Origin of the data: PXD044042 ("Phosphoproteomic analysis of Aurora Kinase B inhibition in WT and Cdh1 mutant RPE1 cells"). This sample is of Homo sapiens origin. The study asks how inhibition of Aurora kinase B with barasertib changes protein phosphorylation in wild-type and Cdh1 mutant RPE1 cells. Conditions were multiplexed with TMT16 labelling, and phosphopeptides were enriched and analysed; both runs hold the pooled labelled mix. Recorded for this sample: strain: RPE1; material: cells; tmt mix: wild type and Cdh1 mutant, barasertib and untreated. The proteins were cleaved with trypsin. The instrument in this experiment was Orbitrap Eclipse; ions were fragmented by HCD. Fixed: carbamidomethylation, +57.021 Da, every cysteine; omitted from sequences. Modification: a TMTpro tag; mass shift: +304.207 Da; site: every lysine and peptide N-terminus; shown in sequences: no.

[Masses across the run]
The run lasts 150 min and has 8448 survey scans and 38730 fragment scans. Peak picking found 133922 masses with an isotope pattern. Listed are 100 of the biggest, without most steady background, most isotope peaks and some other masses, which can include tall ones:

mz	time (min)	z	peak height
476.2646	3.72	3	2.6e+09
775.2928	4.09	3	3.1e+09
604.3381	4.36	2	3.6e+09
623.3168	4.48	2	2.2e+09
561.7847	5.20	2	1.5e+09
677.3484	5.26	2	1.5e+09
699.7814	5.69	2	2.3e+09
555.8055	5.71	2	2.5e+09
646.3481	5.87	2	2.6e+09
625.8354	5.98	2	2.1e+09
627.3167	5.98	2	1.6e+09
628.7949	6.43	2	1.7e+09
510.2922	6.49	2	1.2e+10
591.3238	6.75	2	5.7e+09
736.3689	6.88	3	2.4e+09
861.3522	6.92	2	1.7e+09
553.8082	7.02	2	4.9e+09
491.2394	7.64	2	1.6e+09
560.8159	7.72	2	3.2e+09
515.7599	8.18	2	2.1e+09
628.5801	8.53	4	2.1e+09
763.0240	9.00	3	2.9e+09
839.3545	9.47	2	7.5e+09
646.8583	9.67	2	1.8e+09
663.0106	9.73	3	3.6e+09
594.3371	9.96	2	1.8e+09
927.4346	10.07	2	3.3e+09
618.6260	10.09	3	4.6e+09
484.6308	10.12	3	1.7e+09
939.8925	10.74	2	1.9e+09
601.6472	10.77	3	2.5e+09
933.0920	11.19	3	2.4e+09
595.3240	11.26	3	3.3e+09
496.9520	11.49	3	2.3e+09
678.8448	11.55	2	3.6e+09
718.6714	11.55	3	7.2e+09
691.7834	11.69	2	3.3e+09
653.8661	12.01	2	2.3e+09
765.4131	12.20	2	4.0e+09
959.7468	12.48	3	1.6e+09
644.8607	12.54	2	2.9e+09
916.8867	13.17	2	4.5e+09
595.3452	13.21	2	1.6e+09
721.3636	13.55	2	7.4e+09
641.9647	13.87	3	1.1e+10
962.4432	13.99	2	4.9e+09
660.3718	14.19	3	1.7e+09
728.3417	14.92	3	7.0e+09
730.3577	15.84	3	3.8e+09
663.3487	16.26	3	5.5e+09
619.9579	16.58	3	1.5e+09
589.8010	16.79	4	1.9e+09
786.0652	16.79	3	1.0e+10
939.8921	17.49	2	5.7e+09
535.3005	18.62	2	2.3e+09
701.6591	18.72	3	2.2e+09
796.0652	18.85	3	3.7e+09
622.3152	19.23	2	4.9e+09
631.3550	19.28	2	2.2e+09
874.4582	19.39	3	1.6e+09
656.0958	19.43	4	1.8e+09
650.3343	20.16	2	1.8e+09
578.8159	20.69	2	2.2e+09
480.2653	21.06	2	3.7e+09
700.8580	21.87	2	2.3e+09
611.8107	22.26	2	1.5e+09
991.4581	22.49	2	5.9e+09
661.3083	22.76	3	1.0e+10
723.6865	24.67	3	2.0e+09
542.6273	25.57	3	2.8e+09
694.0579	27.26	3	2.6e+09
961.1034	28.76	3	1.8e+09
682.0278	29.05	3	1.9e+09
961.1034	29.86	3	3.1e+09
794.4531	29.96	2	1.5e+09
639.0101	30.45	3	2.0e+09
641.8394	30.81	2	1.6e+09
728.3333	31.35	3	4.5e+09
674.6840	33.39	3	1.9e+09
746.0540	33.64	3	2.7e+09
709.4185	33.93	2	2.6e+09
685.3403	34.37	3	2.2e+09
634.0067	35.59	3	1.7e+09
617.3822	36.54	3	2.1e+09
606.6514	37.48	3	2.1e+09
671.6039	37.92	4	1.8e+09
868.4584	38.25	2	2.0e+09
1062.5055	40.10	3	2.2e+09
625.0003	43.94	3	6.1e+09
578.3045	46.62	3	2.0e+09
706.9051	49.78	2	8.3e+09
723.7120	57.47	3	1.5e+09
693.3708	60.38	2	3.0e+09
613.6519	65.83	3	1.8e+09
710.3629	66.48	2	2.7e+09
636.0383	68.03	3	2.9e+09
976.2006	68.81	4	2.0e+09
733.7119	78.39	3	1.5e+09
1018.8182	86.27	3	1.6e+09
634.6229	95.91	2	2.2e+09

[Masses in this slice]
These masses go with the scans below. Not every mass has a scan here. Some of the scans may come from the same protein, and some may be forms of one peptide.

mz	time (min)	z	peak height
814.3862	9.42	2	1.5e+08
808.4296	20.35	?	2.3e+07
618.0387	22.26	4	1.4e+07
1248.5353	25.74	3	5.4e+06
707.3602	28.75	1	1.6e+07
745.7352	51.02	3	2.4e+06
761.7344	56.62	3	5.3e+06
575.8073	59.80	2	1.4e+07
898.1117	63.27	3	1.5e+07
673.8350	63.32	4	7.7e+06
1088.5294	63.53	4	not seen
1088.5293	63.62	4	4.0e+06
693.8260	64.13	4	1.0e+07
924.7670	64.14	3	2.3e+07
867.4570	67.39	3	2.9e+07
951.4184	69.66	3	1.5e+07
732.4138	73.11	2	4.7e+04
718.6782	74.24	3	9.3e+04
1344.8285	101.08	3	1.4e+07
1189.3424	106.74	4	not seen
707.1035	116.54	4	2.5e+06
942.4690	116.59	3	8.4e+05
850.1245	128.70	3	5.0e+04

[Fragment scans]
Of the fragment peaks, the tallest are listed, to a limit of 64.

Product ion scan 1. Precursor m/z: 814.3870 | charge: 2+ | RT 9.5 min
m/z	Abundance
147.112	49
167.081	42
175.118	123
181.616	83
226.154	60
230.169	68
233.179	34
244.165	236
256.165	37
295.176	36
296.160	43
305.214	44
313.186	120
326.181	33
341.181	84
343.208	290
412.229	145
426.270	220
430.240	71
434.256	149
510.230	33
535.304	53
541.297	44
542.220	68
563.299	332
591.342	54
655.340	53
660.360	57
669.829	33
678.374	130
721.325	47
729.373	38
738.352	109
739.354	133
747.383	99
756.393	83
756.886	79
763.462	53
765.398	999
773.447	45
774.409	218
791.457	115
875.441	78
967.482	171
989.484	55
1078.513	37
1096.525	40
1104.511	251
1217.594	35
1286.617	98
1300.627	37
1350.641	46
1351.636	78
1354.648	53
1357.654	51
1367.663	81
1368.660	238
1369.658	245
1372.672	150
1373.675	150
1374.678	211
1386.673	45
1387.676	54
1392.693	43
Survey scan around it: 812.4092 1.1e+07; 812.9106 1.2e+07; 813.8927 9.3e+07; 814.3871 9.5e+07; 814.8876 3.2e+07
Peak identities: -
Top candidate: not identified

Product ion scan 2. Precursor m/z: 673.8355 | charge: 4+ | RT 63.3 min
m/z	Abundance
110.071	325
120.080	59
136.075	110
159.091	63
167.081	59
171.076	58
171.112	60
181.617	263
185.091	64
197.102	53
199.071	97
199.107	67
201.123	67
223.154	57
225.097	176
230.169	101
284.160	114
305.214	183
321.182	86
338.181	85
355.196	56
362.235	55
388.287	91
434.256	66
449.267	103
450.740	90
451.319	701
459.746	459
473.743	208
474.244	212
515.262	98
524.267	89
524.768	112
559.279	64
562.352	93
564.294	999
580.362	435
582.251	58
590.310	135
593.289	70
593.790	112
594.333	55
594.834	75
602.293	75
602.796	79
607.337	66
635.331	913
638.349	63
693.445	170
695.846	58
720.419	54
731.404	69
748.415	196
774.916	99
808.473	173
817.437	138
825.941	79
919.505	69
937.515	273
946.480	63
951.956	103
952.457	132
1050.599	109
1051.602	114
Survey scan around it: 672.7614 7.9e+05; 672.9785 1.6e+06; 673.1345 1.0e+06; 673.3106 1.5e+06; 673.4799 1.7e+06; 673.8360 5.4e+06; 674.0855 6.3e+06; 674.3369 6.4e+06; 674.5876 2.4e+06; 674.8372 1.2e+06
Peak identities: 451.319 is y1, 580.362 is y2, 693.445 is y3, 808.473 is y4, 937.515 is y5, 1050.599 is y6, 594.333 is y7²⁺, 362.235 is b1, 449.267 is b2, 564.294 is b3, 635.331 is b4, 748.415 is b5, 562.352 is y2-H2O, 919.505 is y5-H2O, 817.437 is b6-H3PO4, 946.480 is b7-H3PO4, 607.337 is a4, 720.419 is a5, 197.102 is SH-CO internal, 225.097 is SH internal, 338.181 is SHI internal, 110.071 is immonium H, 305.214 is intact tag, 594.834 is y7²⁺ 13C, 1051.602 is y6 13C
Top candidate: GSDALS[Phospho]ETSSVSHIEDLEK
Chance of being right: 90%
From: Pyridoxal-dependent decarboxylase domain-containing protein 1 (PDXDC1, Q6P996)

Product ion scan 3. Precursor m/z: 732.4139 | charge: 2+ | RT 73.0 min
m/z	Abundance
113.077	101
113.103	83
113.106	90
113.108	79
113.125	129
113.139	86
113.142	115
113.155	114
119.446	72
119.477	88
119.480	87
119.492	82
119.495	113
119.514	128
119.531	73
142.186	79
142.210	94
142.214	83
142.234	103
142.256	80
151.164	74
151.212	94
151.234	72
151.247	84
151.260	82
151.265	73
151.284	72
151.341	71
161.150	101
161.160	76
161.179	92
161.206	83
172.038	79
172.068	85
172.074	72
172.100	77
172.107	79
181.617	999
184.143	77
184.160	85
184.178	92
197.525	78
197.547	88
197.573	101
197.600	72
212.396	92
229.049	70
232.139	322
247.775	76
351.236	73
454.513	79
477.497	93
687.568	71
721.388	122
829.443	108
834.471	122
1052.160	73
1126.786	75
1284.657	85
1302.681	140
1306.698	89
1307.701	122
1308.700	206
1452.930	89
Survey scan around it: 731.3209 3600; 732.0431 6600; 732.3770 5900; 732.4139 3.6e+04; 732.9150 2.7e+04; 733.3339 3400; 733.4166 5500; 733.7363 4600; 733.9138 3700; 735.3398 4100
Peak identities: 232.139 is y2, 721.388 is b4, 834.471 is b5
Top candidate: EGMVIALVDGR
Chance of being right: 65%
From: Prolyl endopeptidase FAP (FAP, Q12884), if the peptide is right

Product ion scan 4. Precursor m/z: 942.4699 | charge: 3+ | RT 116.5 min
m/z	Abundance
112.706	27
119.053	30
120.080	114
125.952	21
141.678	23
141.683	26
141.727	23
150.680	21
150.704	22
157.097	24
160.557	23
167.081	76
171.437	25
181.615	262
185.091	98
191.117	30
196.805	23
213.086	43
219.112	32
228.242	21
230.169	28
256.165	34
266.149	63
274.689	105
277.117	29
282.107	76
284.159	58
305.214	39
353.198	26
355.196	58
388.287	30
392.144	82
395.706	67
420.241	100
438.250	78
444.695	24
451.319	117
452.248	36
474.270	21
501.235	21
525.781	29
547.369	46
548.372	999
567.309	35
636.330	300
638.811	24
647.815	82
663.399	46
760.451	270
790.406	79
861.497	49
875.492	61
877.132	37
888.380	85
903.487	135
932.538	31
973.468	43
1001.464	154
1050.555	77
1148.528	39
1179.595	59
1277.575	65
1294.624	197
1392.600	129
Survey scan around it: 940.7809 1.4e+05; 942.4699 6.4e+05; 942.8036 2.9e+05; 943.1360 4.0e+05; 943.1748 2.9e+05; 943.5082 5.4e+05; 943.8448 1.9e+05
Peak identities: 451.319 is y1, 548.372 is y2, 274.689 is y2²⁺, 663.399 is y3, 760.451 is y4, 861.497 is y5, 932.538 is y6, 420.241 is b1, 567.309 is b2, 888.380 is b5, 1001.464 is b6, 1148.528 is b7, 1277.575 is b8, 1392.600 is b9, 636.330 is b3-H3PO4, 790.406 is b5-H3PO4, 903.487 is b6-H3PO4, 1050.555 is b7-H3PO4, 1179.595 is b8-H3PO4, 1294.624 is b9-H3PO4, 973.468 is a6, 157.097 is PS-CO internal, 167.081 is PS-H2O internal, 185.091 is PS internal, 191.117 is AF-CO internal, 213.086 is DP internal, 219.112 is AF internal, 266.149 is PSV-H2O internal, 277.117 is FE internal, 284.159 is PSV internal, 355.196 is PSVA internal, 392.144 is FED internal, 120.080 is immonium F, 305.214 is intact tag
Top candidate: DFS[Phospho]PGLFEDPSVAFATPDPK
Chance of being right: 99%
From: Retinoic acid-induced protein 1 (RAI1, Q7Z5J4)

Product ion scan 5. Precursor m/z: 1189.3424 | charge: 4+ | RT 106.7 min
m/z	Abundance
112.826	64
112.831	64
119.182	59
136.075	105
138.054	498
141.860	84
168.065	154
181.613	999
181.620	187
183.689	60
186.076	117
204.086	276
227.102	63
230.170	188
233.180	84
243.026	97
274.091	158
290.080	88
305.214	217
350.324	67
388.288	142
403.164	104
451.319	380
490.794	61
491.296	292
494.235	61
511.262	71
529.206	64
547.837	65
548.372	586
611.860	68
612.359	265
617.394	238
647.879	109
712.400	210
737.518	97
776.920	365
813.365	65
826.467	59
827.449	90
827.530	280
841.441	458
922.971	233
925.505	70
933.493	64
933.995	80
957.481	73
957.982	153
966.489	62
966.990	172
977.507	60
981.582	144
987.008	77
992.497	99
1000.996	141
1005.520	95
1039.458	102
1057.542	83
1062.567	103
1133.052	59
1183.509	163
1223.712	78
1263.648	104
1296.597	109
Peak identities: 451.319 is y1, 548.372 is y2, 925.505 is y5, 737.518 is b1, 981.582 is b3, 491.296 is b3²⁺, 547.837 is b4²⁺, 1223.712 is b5, 612.359 is b5²⁺, 647.879 is b6²⁺, 712.400 is b7²⁺, 776.920 is b8²⁺, 841.441 is b9²⁺, 922.971 is b10²⁺, 966.489 is b11²⁺, 617.394 is y3-H3PO4, 827.530 is y5-H3PO4, 933.493 is y14-H3PO4²⁺, 1005.520 is y16-H3PO4²⁺, 957.481 is b11-H2O²⁺, 957.982 is b11-NH3²⁺, 1000.996 is b12-H2O²⁺, 1057.542 is b13-H2O²⁺, 227.102 is PE internal, 290.080 is CE internal, 403.164 is LCE internal, 511.262 is PEQR internal, 529.206 is PGMQD internal, 136.075 is immonium Y, 305.214 is intact tag, 933.995 is y14-H3PO4²⁺ 13C
Top candidate: KEDLEAEEEYSSLCELLGSPEQRPGMQDPLS[Phospho]PK
Chance of being right: 99%
From: Retinoic acid-induced protein 1 (RAI1, Q7Z5J4)

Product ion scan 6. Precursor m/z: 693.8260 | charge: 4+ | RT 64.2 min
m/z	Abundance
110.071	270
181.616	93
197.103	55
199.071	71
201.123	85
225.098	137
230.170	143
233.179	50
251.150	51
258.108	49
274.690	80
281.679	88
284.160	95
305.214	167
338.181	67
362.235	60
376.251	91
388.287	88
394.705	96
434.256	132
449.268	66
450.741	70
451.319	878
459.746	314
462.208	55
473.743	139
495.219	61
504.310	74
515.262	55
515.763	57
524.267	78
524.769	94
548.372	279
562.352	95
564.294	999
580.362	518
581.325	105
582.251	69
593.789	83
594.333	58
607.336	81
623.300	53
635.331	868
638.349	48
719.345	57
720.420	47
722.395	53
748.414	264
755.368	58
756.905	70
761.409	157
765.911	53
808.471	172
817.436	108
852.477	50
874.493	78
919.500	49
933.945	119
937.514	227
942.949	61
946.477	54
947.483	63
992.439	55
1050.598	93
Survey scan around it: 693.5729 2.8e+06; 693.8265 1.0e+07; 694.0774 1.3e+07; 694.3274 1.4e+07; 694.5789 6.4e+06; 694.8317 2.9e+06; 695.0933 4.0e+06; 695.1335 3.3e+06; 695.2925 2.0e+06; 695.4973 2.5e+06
Peak identities: 451.319 is y1, 580.362 is y2, 808.471 is y4, 937.514 is y5, 1050.598 is y6, 594.333 is y7²⁺, 362.235 is b1, 449.268 is b2, 564.294 is b3, 635.331 is b4, 748.414 is b5, 562.352 is y2-H2O, 281.679 is y2-H2O²⁺, 919.500 is y5-H2O, 817.436 is b6-H3PO4, 946.477 is b7-H3PO4, 607.336 is a4, 720.420 is a5, 197.103 is SH-CO internal, 225.098 is SH internal, 251.150 is HI internal, 338.181 is SHI internal, 495.219 is HIED internal, 110.071 is immonium H, 305.214 is intact tag, 947.483 is b7-H3PO4 13C
Top candidate: GSDALS[Phospho]ETSS[Phospho]VSHIEDLEK
Chance of being right: 35%
Could also be: GSDALS[Phospho]ETS[Phospho]SVSHIEDLEK (prob. 30%); GSDALS[Phospho]ETSSVS[Phospho]HIEDLEK (prob. 25%)
From: Pyridoxal-dependent decarboxylase domain-containing protein 1 (PDXDC1, Q6P996)

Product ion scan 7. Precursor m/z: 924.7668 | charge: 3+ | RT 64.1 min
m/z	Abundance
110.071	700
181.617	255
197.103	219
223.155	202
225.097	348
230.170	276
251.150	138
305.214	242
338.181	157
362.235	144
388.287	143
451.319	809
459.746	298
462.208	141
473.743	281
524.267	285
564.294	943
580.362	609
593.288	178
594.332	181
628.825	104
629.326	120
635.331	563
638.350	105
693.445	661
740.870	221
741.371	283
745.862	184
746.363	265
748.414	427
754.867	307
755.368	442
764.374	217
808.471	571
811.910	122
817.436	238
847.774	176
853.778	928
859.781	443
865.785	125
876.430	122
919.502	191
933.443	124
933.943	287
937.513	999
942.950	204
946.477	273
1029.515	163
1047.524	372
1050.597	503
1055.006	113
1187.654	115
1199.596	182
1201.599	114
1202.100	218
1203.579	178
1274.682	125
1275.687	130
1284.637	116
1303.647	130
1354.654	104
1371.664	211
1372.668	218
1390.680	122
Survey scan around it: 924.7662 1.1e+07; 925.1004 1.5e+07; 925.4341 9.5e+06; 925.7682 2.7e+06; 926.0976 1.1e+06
Against scan 2, this peptide measures about 79.97 Da heavier. The peaks in common include that scan's b5, y1, y2, y3, y4, y5, y6 and y7²⁺.
Peak identities: 451.319 is y1, 580.362 is y2, 693.445 is y3, 808.471 is y4, 937.513 is y5, 1050.597 is y6, 1187.654 is y7, 594.332 is y7²⁺, 1274.682 is y8, 362.235 is b1, 564.294 is b3, 635.331 is b4, 748.414 is b5, 919.502 is y5-H2O, 817.436 is b6-H3PO4, 946.477 is b7-H3PO4, 1047.524 is b8-H3PO4, 197.103 is SH-CO internal, 223.155 is HI-CO internal, 225.097 is SH internal, 251.150 is HI internal, 338.181 is SHI internal, 110.071 is immonium H, 305.214 is intact tag, 1275.687 is y8 13C
Top candidate: GSDALS[Phospho]ETSS[Phospho]VSHIEDLEK
Chance of being right: 50%
Could also be: GSDALS[Phospho]ETS[Phospho]SVSHIEDLEK (prob. 20%); GSDALS[Phospho]ETSSVS[Phospho]HIEDLEK (prob. 15%)
From: Pyridoxal-dependent decarboxylase domain-containing protein 1 (PDXDC1, Q6P996)

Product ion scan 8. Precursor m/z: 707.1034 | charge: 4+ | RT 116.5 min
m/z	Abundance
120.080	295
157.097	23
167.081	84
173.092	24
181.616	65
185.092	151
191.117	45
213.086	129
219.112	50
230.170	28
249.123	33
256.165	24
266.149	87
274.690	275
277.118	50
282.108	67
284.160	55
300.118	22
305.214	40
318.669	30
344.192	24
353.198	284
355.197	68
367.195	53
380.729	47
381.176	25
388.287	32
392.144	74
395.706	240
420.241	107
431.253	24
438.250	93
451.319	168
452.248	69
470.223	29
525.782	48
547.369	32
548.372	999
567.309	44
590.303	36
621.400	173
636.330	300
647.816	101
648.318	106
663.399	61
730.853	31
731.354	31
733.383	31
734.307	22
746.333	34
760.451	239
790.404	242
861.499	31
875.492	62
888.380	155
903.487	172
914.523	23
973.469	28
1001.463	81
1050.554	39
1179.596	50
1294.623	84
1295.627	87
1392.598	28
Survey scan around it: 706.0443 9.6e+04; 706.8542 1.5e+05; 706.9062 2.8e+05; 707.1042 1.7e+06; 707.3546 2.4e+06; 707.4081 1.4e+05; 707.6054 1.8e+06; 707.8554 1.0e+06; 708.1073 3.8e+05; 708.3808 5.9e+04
The same neutral mass as scan 4, at another charge and at about the same time. Recurring here: scan 4's b6, b9, y1, y2, y2²⁺, y3, y4 and y5.
Peak identities: 451.319 is y1, 548.372 is y2, 274.690 is y2²⁺, 663.399 is y3, 760.451 is y4, 380.729 is y4²⁺, 861.499 is y5, 431.253 is y5²⁺, 420.241 is b1, 567.309 is b2, 734.307 is b3, 888.380 is b5, 1001.463 is b6, 1392.598 is b9, 914.523 is y6-H2O, 636.330 is b3-H3PO4, 733.383 is b4-H3PO4, 790.404 is b5-H3PO4, 903.487 is b6-H3PO4, 1050.554 is b7-H3PO4, 1179.596 is b8-H3PO4, 1294.623 is b9-H3PO4, 973.469 is a6, 157.097 is PS-CO internal, 167.081 is PS-H2O internal, 173.092 is AT internal, 185.092 is PS internal, 191.117 is AF-CO internal, 213.086 is DP internal, 219.112 is AF internal, 249.123 is FE-CO internal, 266.149 is PSV-H2O internal, 277.118 is FE internal, 282.108 is DPS-H2O internal, 284.160 is PSV internal, 300.118 is DPS internal, 355.197 is PSVA internal, 392.144 is FED internal, 120.080 is immonium F, 305.214 is intact tag, 1295.627 is b9-H3PO4 13C
Top candidate: DFS[Phospho]PGLFEDPSVAFATPDPK
Chance of being right: 99%
From: Retinoic acid-induced protein 1 (RAI1, Q7Z5J4)

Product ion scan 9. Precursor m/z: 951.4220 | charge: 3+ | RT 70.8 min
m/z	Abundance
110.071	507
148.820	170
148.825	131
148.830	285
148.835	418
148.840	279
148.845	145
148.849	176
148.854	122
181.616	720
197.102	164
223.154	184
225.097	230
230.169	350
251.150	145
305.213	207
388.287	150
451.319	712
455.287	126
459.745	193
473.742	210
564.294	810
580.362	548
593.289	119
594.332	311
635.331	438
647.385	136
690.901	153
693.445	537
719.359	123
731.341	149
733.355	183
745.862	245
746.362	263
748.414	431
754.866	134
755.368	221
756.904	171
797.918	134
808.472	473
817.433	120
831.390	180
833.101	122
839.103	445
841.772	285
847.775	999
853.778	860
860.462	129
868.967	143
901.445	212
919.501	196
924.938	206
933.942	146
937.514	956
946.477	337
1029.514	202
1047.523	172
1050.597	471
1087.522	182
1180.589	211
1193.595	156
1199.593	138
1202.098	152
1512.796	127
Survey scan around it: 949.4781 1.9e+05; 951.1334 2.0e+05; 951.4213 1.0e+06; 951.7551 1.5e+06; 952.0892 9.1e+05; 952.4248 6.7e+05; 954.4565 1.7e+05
Peak identities: 451.319 is y1, 580.362 is y2, 693.445 is y3, 808.472 is y4, 937.514 is y5, 1050.597 is y6, 594.332 is y7²⁺, 564.294 is b3, 635.331 is b4, 748.414 is b5, 919.501 is y5-H2O, 817.433 is b6-H3PO4, 946.477 is b7-H3PO4, 1047.523 is b8-H3PO4, 110.071 is immonium H, 305.213 is intact tag
Top candidate: GSDALS[Phospho]ETS[Phospho]S[Phospho]VSHIEDLEK
Chance of being right: 30%
Could also be: GSDALS[Phospho]ETSS[Phospho]VS[Phospho]HIEDLEK (prob. 30%); GSDALS[Phospho]ETS[Phospho]SVS[Phospho]HIEDLEK (prob. 25%)
From: Pyridoxal-dependent decarboxylase domain-containing protein 1 (PDXDC1, Q6P996)

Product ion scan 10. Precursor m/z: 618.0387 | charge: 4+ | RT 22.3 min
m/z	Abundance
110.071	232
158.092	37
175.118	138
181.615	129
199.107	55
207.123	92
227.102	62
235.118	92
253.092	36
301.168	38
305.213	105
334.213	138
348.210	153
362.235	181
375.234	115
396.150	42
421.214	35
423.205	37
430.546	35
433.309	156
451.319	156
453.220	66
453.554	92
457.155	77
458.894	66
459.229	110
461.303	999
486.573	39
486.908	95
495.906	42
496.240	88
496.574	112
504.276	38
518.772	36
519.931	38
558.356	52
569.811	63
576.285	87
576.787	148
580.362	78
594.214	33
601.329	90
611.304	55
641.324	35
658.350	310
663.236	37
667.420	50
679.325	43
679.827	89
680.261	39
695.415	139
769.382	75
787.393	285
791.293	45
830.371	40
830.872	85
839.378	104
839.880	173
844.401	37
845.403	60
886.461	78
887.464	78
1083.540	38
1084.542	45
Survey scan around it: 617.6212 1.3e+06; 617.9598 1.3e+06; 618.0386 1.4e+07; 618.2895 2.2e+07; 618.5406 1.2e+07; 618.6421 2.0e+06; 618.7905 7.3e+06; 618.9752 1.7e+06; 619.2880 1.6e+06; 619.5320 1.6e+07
Peak identities: 175.118 is y1, 375.234 is y3, 504.276 is y4, 601.329 is y5, 301.168 is y5²⁺, 658.350 is y6, 787.393 is y7, 886.461 is y8, 362.235 is b1, 461.303 is b2, 558.356 is b3, 695.415 is b4, 348.210 is b4²⁺, 518.772 is b7²⁺, 576.285 is b8²⁺, 158.092 is y1-NH3, 641.324 is y6-NH3, 769.382 is y7-H2O, 1083.540 is y10-H3PO4, 679.325 is b10-H3PO4²⁺, 433.309 is a2, 667.420 is a4, 199.107 is PE-CO internal, 207.123 is PH-CO internal, 227.102 is PE internal, 235.118 is PH internal, 253.092 is DH internal, 457.155 is PEDD internal, 594.214 is PEDDH internal, 110.071 is immonium H, 305.213 is intact tag, 887.464 is y8 13C, 1084.542 is y10-H3PO4 13C
Top candidate: GVPHPEDDHS[Phospho]QVEGPESLR
Chance of being right: 99%
From: Pyridoxal-dependent decarboxylase domain-containing protein 1 (PDXDC1, Q6P996)

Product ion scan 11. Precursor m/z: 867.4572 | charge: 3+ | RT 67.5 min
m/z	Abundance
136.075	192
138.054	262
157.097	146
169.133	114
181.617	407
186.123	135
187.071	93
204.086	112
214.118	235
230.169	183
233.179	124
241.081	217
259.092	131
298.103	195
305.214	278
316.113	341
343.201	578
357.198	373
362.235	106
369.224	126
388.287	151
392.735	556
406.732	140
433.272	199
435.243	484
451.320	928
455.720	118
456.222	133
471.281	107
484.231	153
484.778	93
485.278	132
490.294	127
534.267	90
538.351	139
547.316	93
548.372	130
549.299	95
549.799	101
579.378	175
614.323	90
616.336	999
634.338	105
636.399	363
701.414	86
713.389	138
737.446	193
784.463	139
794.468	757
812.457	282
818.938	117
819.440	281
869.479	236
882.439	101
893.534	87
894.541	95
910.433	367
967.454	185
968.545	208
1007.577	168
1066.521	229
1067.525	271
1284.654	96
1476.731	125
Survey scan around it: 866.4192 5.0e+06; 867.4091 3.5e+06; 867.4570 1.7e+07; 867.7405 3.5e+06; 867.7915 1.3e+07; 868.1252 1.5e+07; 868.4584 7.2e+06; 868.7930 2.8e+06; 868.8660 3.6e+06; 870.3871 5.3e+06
Peak identities: 451.320 is y1, 579.378 is y2, 636.399 is y3, 737.446 is y4, 369.224 is y4²⁺, 794.468 is y5, 893.534 is y6, 1007.577 is y7, 362.235 is b1, 433.272 is b2, 490.294 is b3, 547.316 is b4, 910.433 is b7, 967.454 is b8, 1066.521 is b9, 616.336 is b5-H3PO4, 713.389 is b6-H3PO4, 812.457 is b7-H3PO4, 869.479 is b8-H3PO4, 968.545 is b9-H3PO4, 882.439 is a7, 157.097 is VG internal, 186.123 is VN-CO internal, 187.071 is EG internal, 214.118 is VN internal, 241.081 is EE-H2O internal, 259.092 is EE internal, 298.103 is EEG-H2O internal, 316.113 is EEG internal, 305.214 is intact tag, 894.541 is y6 13C, 1067.525 is b9 13C
Top candidate: GAGGS[Phospho]PVGVEEGLVNVGTGQK
Chance of being right: 99%
From: Retinoic acid-induced protein 1 (RAI1, Q7Z5J4)

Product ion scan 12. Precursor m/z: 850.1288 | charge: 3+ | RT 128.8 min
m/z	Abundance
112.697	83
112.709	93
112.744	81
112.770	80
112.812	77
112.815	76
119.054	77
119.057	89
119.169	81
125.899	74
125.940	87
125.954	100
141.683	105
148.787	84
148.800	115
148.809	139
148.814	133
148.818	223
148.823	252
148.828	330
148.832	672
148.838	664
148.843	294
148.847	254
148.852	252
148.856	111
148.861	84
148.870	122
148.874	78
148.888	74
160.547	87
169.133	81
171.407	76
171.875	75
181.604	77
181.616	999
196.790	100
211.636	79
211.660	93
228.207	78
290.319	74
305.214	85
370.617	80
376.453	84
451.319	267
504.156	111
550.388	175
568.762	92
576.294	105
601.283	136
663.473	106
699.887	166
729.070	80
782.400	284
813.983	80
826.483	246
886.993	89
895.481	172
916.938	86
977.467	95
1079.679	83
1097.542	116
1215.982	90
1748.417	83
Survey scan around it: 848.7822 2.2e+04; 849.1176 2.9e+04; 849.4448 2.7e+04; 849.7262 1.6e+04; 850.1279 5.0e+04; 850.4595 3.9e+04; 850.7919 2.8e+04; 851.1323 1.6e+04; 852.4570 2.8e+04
Peak identities: -
Top candidate: unidentified

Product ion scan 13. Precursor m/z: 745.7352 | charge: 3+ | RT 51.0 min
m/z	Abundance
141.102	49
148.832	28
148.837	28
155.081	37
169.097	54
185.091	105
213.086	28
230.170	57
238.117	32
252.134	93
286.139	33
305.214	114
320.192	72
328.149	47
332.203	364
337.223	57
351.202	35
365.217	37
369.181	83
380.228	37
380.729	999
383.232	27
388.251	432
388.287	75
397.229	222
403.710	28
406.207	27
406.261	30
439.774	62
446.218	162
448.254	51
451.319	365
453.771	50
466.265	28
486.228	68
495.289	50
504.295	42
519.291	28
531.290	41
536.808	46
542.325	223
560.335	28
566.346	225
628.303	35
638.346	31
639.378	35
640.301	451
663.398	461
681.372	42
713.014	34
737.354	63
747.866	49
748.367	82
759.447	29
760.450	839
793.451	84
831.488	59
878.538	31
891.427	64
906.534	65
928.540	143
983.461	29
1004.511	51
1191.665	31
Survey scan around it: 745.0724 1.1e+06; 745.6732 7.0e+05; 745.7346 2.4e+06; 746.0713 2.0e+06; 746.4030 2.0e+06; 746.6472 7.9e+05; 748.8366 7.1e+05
Peak identities: 451.319 is y1, 566.346 is y2, 663.398 is y3, 332.203 is y3²⁺, 760.450 is y4, 380.729 is y4²⁺, 831.488 is y5, 928.540 is y6, 486.228 is b1, 640.301 is b3, 737.354 is b4, 891.427 is b6, 1004.511 is b7, 542.325 is b3-H3PO4, 639.378 is b4-H3PO4, 793.451 is b6-H3PO4, 906.534 is b7-H3PO4, 141.102 is PA-CO internal, 155.081 is PG internal, 169.097 is PA internal, 185.091 is PD-CO internal, 213.086 is PD internal, 252.134 is PGP internal, 365.217 is PPGL internal, 406.207 is PGPPG internal, 466.265 is PPGLT internal, 519.291 is PGPPGL internal, 305.214 is intact tag
Top candidate: T[Phospho]PGPPGLTTTPAPPDK
Chance of being right: 99%
From: Retinoic acid-induced protein 1 (RAI1, Q7Z5J4)

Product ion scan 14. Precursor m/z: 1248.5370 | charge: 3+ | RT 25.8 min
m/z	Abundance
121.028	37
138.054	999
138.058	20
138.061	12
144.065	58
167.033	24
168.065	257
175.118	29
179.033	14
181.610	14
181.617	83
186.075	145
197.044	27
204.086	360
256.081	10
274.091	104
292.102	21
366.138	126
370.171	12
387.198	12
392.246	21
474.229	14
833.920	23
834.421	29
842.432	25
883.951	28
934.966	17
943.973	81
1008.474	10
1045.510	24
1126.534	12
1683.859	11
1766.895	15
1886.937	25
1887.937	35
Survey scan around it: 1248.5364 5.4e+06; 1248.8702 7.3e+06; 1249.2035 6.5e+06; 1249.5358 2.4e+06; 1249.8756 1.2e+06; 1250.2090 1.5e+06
Peak identities: 175.118 is y1, 387.198 is y3, 474.229 is y4, 1008.474 is y9, 392.246 is b1, 370.171 is y3-NH3, 138.054 is HexNAc fragment oxonium, 144.065 is HexNAc fragment oxonium, 168.065 is HexNAc-2H2O oxonium, 186.075 is HexNAc-H2O oxonium, 204.086 is HexNAc oxonium, 274.091 is NeuAc-H2O oxonium, 292.102 is NeuAc oxonium, 366.138 is HexHexNAc oxonium, 842.432 is Y0²⁺, 943.973 is Y1²⁺, 1045.510 is Y2²⁺, 1126.534 is Y3²⁺, 1683.859 is Y0, 1886.937 is Y1, 1887.937 is Y1 13C
Top candidate: SVNASNYGLSPDR, glycosylated (about 2060 Da of glycan, composition uncertain)
Chance of being right: 90%
From: Prolyl endopeptidase FAP (FAP, Q12884)

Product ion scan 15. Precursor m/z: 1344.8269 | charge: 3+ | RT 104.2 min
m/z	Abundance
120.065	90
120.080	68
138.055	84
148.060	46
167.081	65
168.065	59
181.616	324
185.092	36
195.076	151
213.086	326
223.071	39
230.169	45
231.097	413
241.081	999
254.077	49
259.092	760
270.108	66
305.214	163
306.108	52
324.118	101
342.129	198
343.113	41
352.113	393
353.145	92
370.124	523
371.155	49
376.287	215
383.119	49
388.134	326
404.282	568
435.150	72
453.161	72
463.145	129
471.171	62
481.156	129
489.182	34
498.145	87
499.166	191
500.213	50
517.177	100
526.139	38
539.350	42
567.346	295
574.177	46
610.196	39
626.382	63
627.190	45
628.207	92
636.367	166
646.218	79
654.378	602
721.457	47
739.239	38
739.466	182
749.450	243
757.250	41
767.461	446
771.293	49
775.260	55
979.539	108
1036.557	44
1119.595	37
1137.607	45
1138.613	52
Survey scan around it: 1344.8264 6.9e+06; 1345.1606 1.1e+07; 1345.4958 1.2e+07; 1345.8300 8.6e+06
Peak identities: 120.065 is y1, 404.282 is b1, 567.346 is b2, 654.378 is b3, 767.461 is b4, 979.539 is b6, 1036.557 is b7, 1137.607 is b8, 231.097 is y2-H2O, 489.182 is y4-H2O, 636.367 is b3-H2O, 749.450 is b4-H2O, 1119.595 is b8-H2O, 376.287 is a1, 539.350 is a2, 626.382 is a3, 739.466 is a4, 270.108 is PDG internal, 370.124 is EEE-H2O internal, 371.155 is PDGT internal, 388.134 is EEE internal, 517.177 is EEEE internal, 120.080 is immonium F, 305.214 is intact tag, 1138.613 is b8 13C
Top candidate: VYSLPDGTFS[Phospho]S[Phospho]DEDEEEEEEEEEEEEEEET
Chance of being right: 35%
Could also be: VYSLPDGTFS[Phospho]SDEDEEEEEEEEEEEEEEET[Phospho] (prob. 30%); VYSLPDGTFSS[Phospho]DEDEEEEEEEEEEEEEEET[Phospho] (prob. 15%)
From: Eukaryotic translation initiation factor 3 subunit D (EIF3D, O15371)

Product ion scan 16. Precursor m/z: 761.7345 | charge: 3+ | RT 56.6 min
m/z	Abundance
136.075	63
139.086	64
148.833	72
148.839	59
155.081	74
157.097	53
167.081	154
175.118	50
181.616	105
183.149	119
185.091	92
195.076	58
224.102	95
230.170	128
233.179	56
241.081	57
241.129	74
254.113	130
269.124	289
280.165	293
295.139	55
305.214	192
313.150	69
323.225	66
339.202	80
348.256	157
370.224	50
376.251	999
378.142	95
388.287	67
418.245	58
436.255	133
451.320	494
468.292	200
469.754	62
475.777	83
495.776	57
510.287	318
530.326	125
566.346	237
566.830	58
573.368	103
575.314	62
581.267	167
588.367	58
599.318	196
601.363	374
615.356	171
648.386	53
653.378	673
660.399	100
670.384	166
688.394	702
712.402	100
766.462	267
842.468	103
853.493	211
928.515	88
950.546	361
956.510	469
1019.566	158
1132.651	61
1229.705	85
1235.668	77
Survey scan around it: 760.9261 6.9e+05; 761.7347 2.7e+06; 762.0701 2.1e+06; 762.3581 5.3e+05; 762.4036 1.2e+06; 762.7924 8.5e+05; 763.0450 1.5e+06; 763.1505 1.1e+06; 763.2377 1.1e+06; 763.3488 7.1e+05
Peak identities: 451.320 is y1, 566.346 is y2, 653.378 is y3, 766.462 is y4, 853.493 is y5, 950.546 is y6, 475.777 is y6²⁺, 376.251 is b1, 530.326 is b3, 601.363 is b4, 688.394 is b5, 842.468 is b7, 956.510 is b8, 418.245 is y5-H2O²⁺, 1019.566 is y7-H3PO4, 510.287 is y7-H3PO4²⁺, 1132.651 is y8-H3PO4, 566.830 is y8-H3PO4²⁺, 1229.705 is y9-H3PO4, 615.356 is y9-H3PO4²⁺, 670.384 is b5-H2O, 1235.668 is b11-H3PO4, 348.256 is a1, 573.368 is a4, 660.399 is a5, 928.515 is a8, 155.081 is PG internal, 157.097 is SP-CO internal, 167.081 is SP-H2O internal, 185.091 is SP internal, 269.124 is PGN internal, 313.150 is PGAS internal, 378.142 is PLS[Phospho] internal, 305.214 is intact tag
Top candidate: APGASPGNPLS[Phospho]PSLSDK
Chance of being right: 99%
From: Retinoic acid-induced protein 1 (RAI1, Q7Z5J4)

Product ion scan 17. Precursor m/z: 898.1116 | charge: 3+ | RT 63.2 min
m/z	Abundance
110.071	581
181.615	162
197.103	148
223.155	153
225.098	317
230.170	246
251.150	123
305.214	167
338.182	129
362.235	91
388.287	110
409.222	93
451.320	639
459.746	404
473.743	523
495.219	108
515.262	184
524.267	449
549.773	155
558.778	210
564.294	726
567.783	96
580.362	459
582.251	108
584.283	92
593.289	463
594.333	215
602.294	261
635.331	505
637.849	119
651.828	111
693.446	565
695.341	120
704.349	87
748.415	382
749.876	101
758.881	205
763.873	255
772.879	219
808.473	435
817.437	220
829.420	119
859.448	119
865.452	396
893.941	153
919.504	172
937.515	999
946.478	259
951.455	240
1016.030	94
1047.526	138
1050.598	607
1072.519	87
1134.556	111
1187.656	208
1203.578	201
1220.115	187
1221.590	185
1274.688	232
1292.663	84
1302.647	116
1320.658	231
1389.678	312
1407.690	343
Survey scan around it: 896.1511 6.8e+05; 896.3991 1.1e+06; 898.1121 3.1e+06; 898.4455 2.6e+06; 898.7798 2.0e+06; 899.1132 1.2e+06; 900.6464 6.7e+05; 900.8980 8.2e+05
The same neutral mass as scan 2, at another charge and at about the same time. The peaks in common include scan 2's b5, y1, y2, y3, y4, y5, y6 and y7²⁺.
Peak identities: 451.320 is y1, 580.362 is y2, 693.446 is y3, 808.473 is y4, 937.515 is y5, 1050.598 is y6, 1187.656 is y7, 594.333 is y7²⁺, 1274.688 is y8, 637.849 is y8²⁺, 362.235 is b1, 564.294 is b3, 635.331 is b4, 748.415 is b5, 919.504 is y5-H2O, 1016.030 is y16-H3PO4²⁺, 817.437 is b6-H3PO4, 946.478 is b7-H3PO4, 1047.526 is b8-H3PO4, 1134.556 is b9-H3PO4, 1221.590 is b10-H3PO4, 1320.658 is b11-H3PO4, 1407.690 is b12-H3PO4, 772.879 is b13-H3PO4²⁺, 829.420 is b14-H3PO4²⁺, 893.941 is b15-H3PO4²⁺, 951.455 is b16-H3PO4²⁺, 1072.519 is b18-H3PO4²⁺, 865.452 is precursor-H3PO4³⁺, 197.103 is SH-CO internal, 223.155 is HI-CO internal, 225.098 is SH internal, 251.150 is HI internal, 338.182 is SHI internal, 495.219 is HIED internal, 110.071 is immonium H, 305.214 is intact tag
Top candidate: GSDALS[Phospho]ETSSVSHIEDLEK
Chance of being right: 98%
From: Pyridoxal-dependent decarboxylase domain-containing protein 1 (PDXDC1, Q6P996)

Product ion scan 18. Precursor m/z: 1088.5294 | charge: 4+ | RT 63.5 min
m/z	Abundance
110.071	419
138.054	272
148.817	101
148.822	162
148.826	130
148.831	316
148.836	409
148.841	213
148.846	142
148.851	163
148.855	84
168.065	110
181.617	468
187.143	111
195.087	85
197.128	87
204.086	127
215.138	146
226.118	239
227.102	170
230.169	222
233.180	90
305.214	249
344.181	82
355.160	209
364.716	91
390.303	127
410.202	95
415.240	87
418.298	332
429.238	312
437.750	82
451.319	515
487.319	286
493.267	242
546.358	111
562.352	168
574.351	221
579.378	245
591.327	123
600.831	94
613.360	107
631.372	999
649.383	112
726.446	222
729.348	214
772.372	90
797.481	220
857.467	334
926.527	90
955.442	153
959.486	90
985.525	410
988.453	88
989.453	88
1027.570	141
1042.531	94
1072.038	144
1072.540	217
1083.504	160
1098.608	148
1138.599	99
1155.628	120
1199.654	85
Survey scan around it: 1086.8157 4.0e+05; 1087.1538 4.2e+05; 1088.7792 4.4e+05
Peak identities: 451.319 is y1, 579.378 is y2, 726.446 is y3, 797.481 is y4, 926.527 is y5, 1027.570 is y6, 1155.628 is y7, 959.486 is y14²⁺, 1072.038 is y17²⁺, 418.298 is b1, 729.348 is b4, 955.442 is b6, 1083.504 is b7, 562.352 is y2-NH3, 1138.599 is y7-NH3, 487.319 is b2-H3PO4, 574.351 is b3-H3PO4, 631.372 is b4-H3PO4, 857.467 is b6-H3PO4, 985.525 is b7-H3PO4, 1098.608 is b8-H3PO4, 1199.654 is b9-H3PO4, 390.303 is a1, 187.143 is IT-CO internal, 195.087 is GH internal, 197.128 is IT-H2O internal, 215.138 is IT internal, 226.118 is PQ internal, 227.102 is PE internal, 344.181 is TLE internal, 355.160 is PEQ internal, 410.202 is PSPQ internal, 110.071 is immonium H, 305.214 is intact tag, 1072.540 is y17²⁺ 13C
Top candidate: LS[Phospho]SGPEQITLEASSTEGHPGAPSPQHTDQTEAFQK
Chance of being right: 80%
Could also be: LSS[Phospho]GPEQITLEASSTEGHPGAPSPQHTDQTEAFQK (prob. 20%)
From: Pyridoxal-dependent decarboxylase domain-containing protein 1 (PDXDC1, Q6P996)

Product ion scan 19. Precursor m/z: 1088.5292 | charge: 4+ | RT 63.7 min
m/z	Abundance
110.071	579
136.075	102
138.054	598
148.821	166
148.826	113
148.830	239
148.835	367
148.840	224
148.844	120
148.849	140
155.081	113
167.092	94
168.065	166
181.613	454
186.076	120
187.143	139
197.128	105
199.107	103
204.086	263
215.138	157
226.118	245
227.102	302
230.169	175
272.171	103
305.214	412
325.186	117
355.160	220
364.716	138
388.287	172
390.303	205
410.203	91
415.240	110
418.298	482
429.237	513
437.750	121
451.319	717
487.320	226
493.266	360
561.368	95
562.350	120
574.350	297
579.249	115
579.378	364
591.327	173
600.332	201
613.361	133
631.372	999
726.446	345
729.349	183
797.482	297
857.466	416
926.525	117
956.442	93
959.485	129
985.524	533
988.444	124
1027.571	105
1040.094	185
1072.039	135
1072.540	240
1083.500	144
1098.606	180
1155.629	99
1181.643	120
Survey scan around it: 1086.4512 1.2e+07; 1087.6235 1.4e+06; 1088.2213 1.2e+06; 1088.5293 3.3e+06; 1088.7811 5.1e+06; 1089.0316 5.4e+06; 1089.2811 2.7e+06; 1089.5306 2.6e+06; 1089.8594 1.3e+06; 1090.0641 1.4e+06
Peak identities: 451.319 is y1, 579.378 is y2, 726.446 is y3, 797.482 is y4, 926.525 is y5, 1027.571 is y6, 1155.629 is y7, 959.485 is y14²⁺, 1072.039 is y17²⁺, 418.298 is b1, 729.349 is b4, 1083.500 is b7, 561.368 is y2-H2O, 562.350 is y2-NH3, 487.320 is b2-H3PO4, 574.350 is b3-H3PO4, 631.372 is b4-H3PO4, 857.466 is b6-H3PO4, 985.524 is b7-H3PO4, 1098.606 is b8-H3PO4, 390.303 is a1, 155.081 is GP internal, 187.143 is IT-CO internal, 197.128 is IT-H2O internal, 199.107 is PE-CO internal, 215.138 is IT internal, 226.118 is PQ internal, 227.102 is PE internal, 355.160 is PEQ internal, 410.203 is PSPQ internal, 579.249 is PQHTD internal, 110.071 is immonium H, 305.214 is intact tag, 1072.540 is y17²⁺ 13C
Top candidate: LS[Phospho]SGPEQITLEASSTEGHPGAPSPQHTDQTEAFQK
Chance of being right: 65%
Could also be: LSS[Phospho]GPEQITLEASSTEGHPGAPSPQHTDQTEAFQK (prob. 25%)
From: Pyridoxal-dependent decarboxylase domain-containing protein 1 (PDXDC1, Q6P996)

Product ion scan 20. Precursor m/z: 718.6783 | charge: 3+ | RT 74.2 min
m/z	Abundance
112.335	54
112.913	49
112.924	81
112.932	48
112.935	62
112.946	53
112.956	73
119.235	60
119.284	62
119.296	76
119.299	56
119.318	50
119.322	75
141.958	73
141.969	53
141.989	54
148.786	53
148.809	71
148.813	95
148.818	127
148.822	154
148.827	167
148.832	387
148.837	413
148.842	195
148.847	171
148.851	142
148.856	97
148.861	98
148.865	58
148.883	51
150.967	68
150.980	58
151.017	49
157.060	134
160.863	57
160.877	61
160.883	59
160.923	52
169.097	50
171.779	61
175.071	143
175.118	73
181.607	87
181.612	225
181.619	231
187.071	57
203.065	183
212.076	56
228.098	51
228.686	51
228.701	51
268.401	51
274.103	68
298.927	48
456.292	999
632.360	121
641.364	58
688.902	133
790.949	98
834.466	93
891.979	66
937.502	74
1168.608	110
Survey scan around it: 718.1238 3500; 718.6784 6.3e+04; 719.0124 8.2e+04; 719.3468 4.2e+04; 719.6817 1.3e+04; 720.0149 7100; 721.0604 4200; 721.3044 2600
Peak identities: -
Top candidate: unidentified

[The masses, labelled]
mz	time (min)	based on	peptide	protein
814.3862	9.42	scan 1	no label	-
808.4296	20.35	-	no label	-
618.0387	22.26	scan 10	GVPHPEDDHS[Phospho]QVEGPESLR	PDXDC1
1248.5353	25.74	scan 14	SVNASNYGLSPDR plus an N-glycan near 2060 Da; its composition is open	FAP
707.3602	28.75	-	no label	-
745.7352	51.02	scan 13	T[Phospho]PGPPGLTTTPAPPDK	RAI1
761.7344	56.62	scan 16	APGASPGNPLS[Phospho]PSLSDK	RAI1
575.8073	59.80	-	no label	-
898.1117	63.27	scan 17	GSDALS[Phospho]ETSSVSHIEDLEK	PDXDC1
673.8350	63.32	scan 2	GSDALS[Phospho]ETSSVSHIEDLEK	PDXDC1
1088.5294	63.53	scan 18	LS[Phospho]SGPEQITLEASSTEGHPGAPSPQHTDQTEAFQK (site uncertain)	PDXDC1
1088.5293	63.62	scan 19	LS[Phospho]SGPEQITLEASSTEGHPGAPSPQHTDQTEAFQK (site uncertain)	PDXDC1
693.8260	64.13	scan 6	GSDALS[Phospho]ETSS[Phospho]VSHIEDLEK (site uncertain)	PDXDC1
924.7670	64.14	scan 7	GSDALS[Phospho]ETSS[Phospho]VSHIEDLEK (site uncertain)	PDXDC1
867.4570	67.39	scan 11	GAGGS[Phospho]PVGVEEGLVNVGTGQK	RAI1
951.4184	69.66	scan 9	GSDALS[Phospho]ETS[Phospho]S[Phospho]VSHIEDLEK (site uncertain)	PDXDC1
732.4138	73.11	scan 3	EGMVIALVDGR (uncertain)	FAP, if the peptide is right
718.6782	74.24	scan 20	no label	-
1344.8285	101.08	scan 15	VYSLPDGTFS[Phospho]S[Phospho]DEDEEEEEEEEEEEEEEET (site uncertain)	EIF3D
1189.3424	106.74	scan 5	KEDLEAEEEYSSLCELLGSPEQRPGMQDPLS[Phospho]PK	RAI1
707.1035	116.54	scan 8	DFS[Phospho]PGLFEDPSVAFATPDPK	RAI1
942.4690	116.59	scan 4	DFS[Phospho]PGLFEDPSVAFATPDPK	RAI1
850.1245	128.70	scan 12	no label	-

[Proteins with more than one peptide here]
- Scans 2, 6, 7, 9, 10, 17, 18 and 19: 3 peptides of Pyridoxal-dependent decarboxylase domain-containing protein 1 (PDXDC1, Q6P996). These scans cover residues 713-731 and 735-788 of its 788 residues.
- Scans 4, 5, 8, 11, 13 and 16: 5 peptides of Retinoic acid-induced protein 1 (RAI1, Q7Z5J4). These scans cover residues 681-700, 862-894, 1068-1083, 1348-1364 and 1370-1390 of its 1906 residues.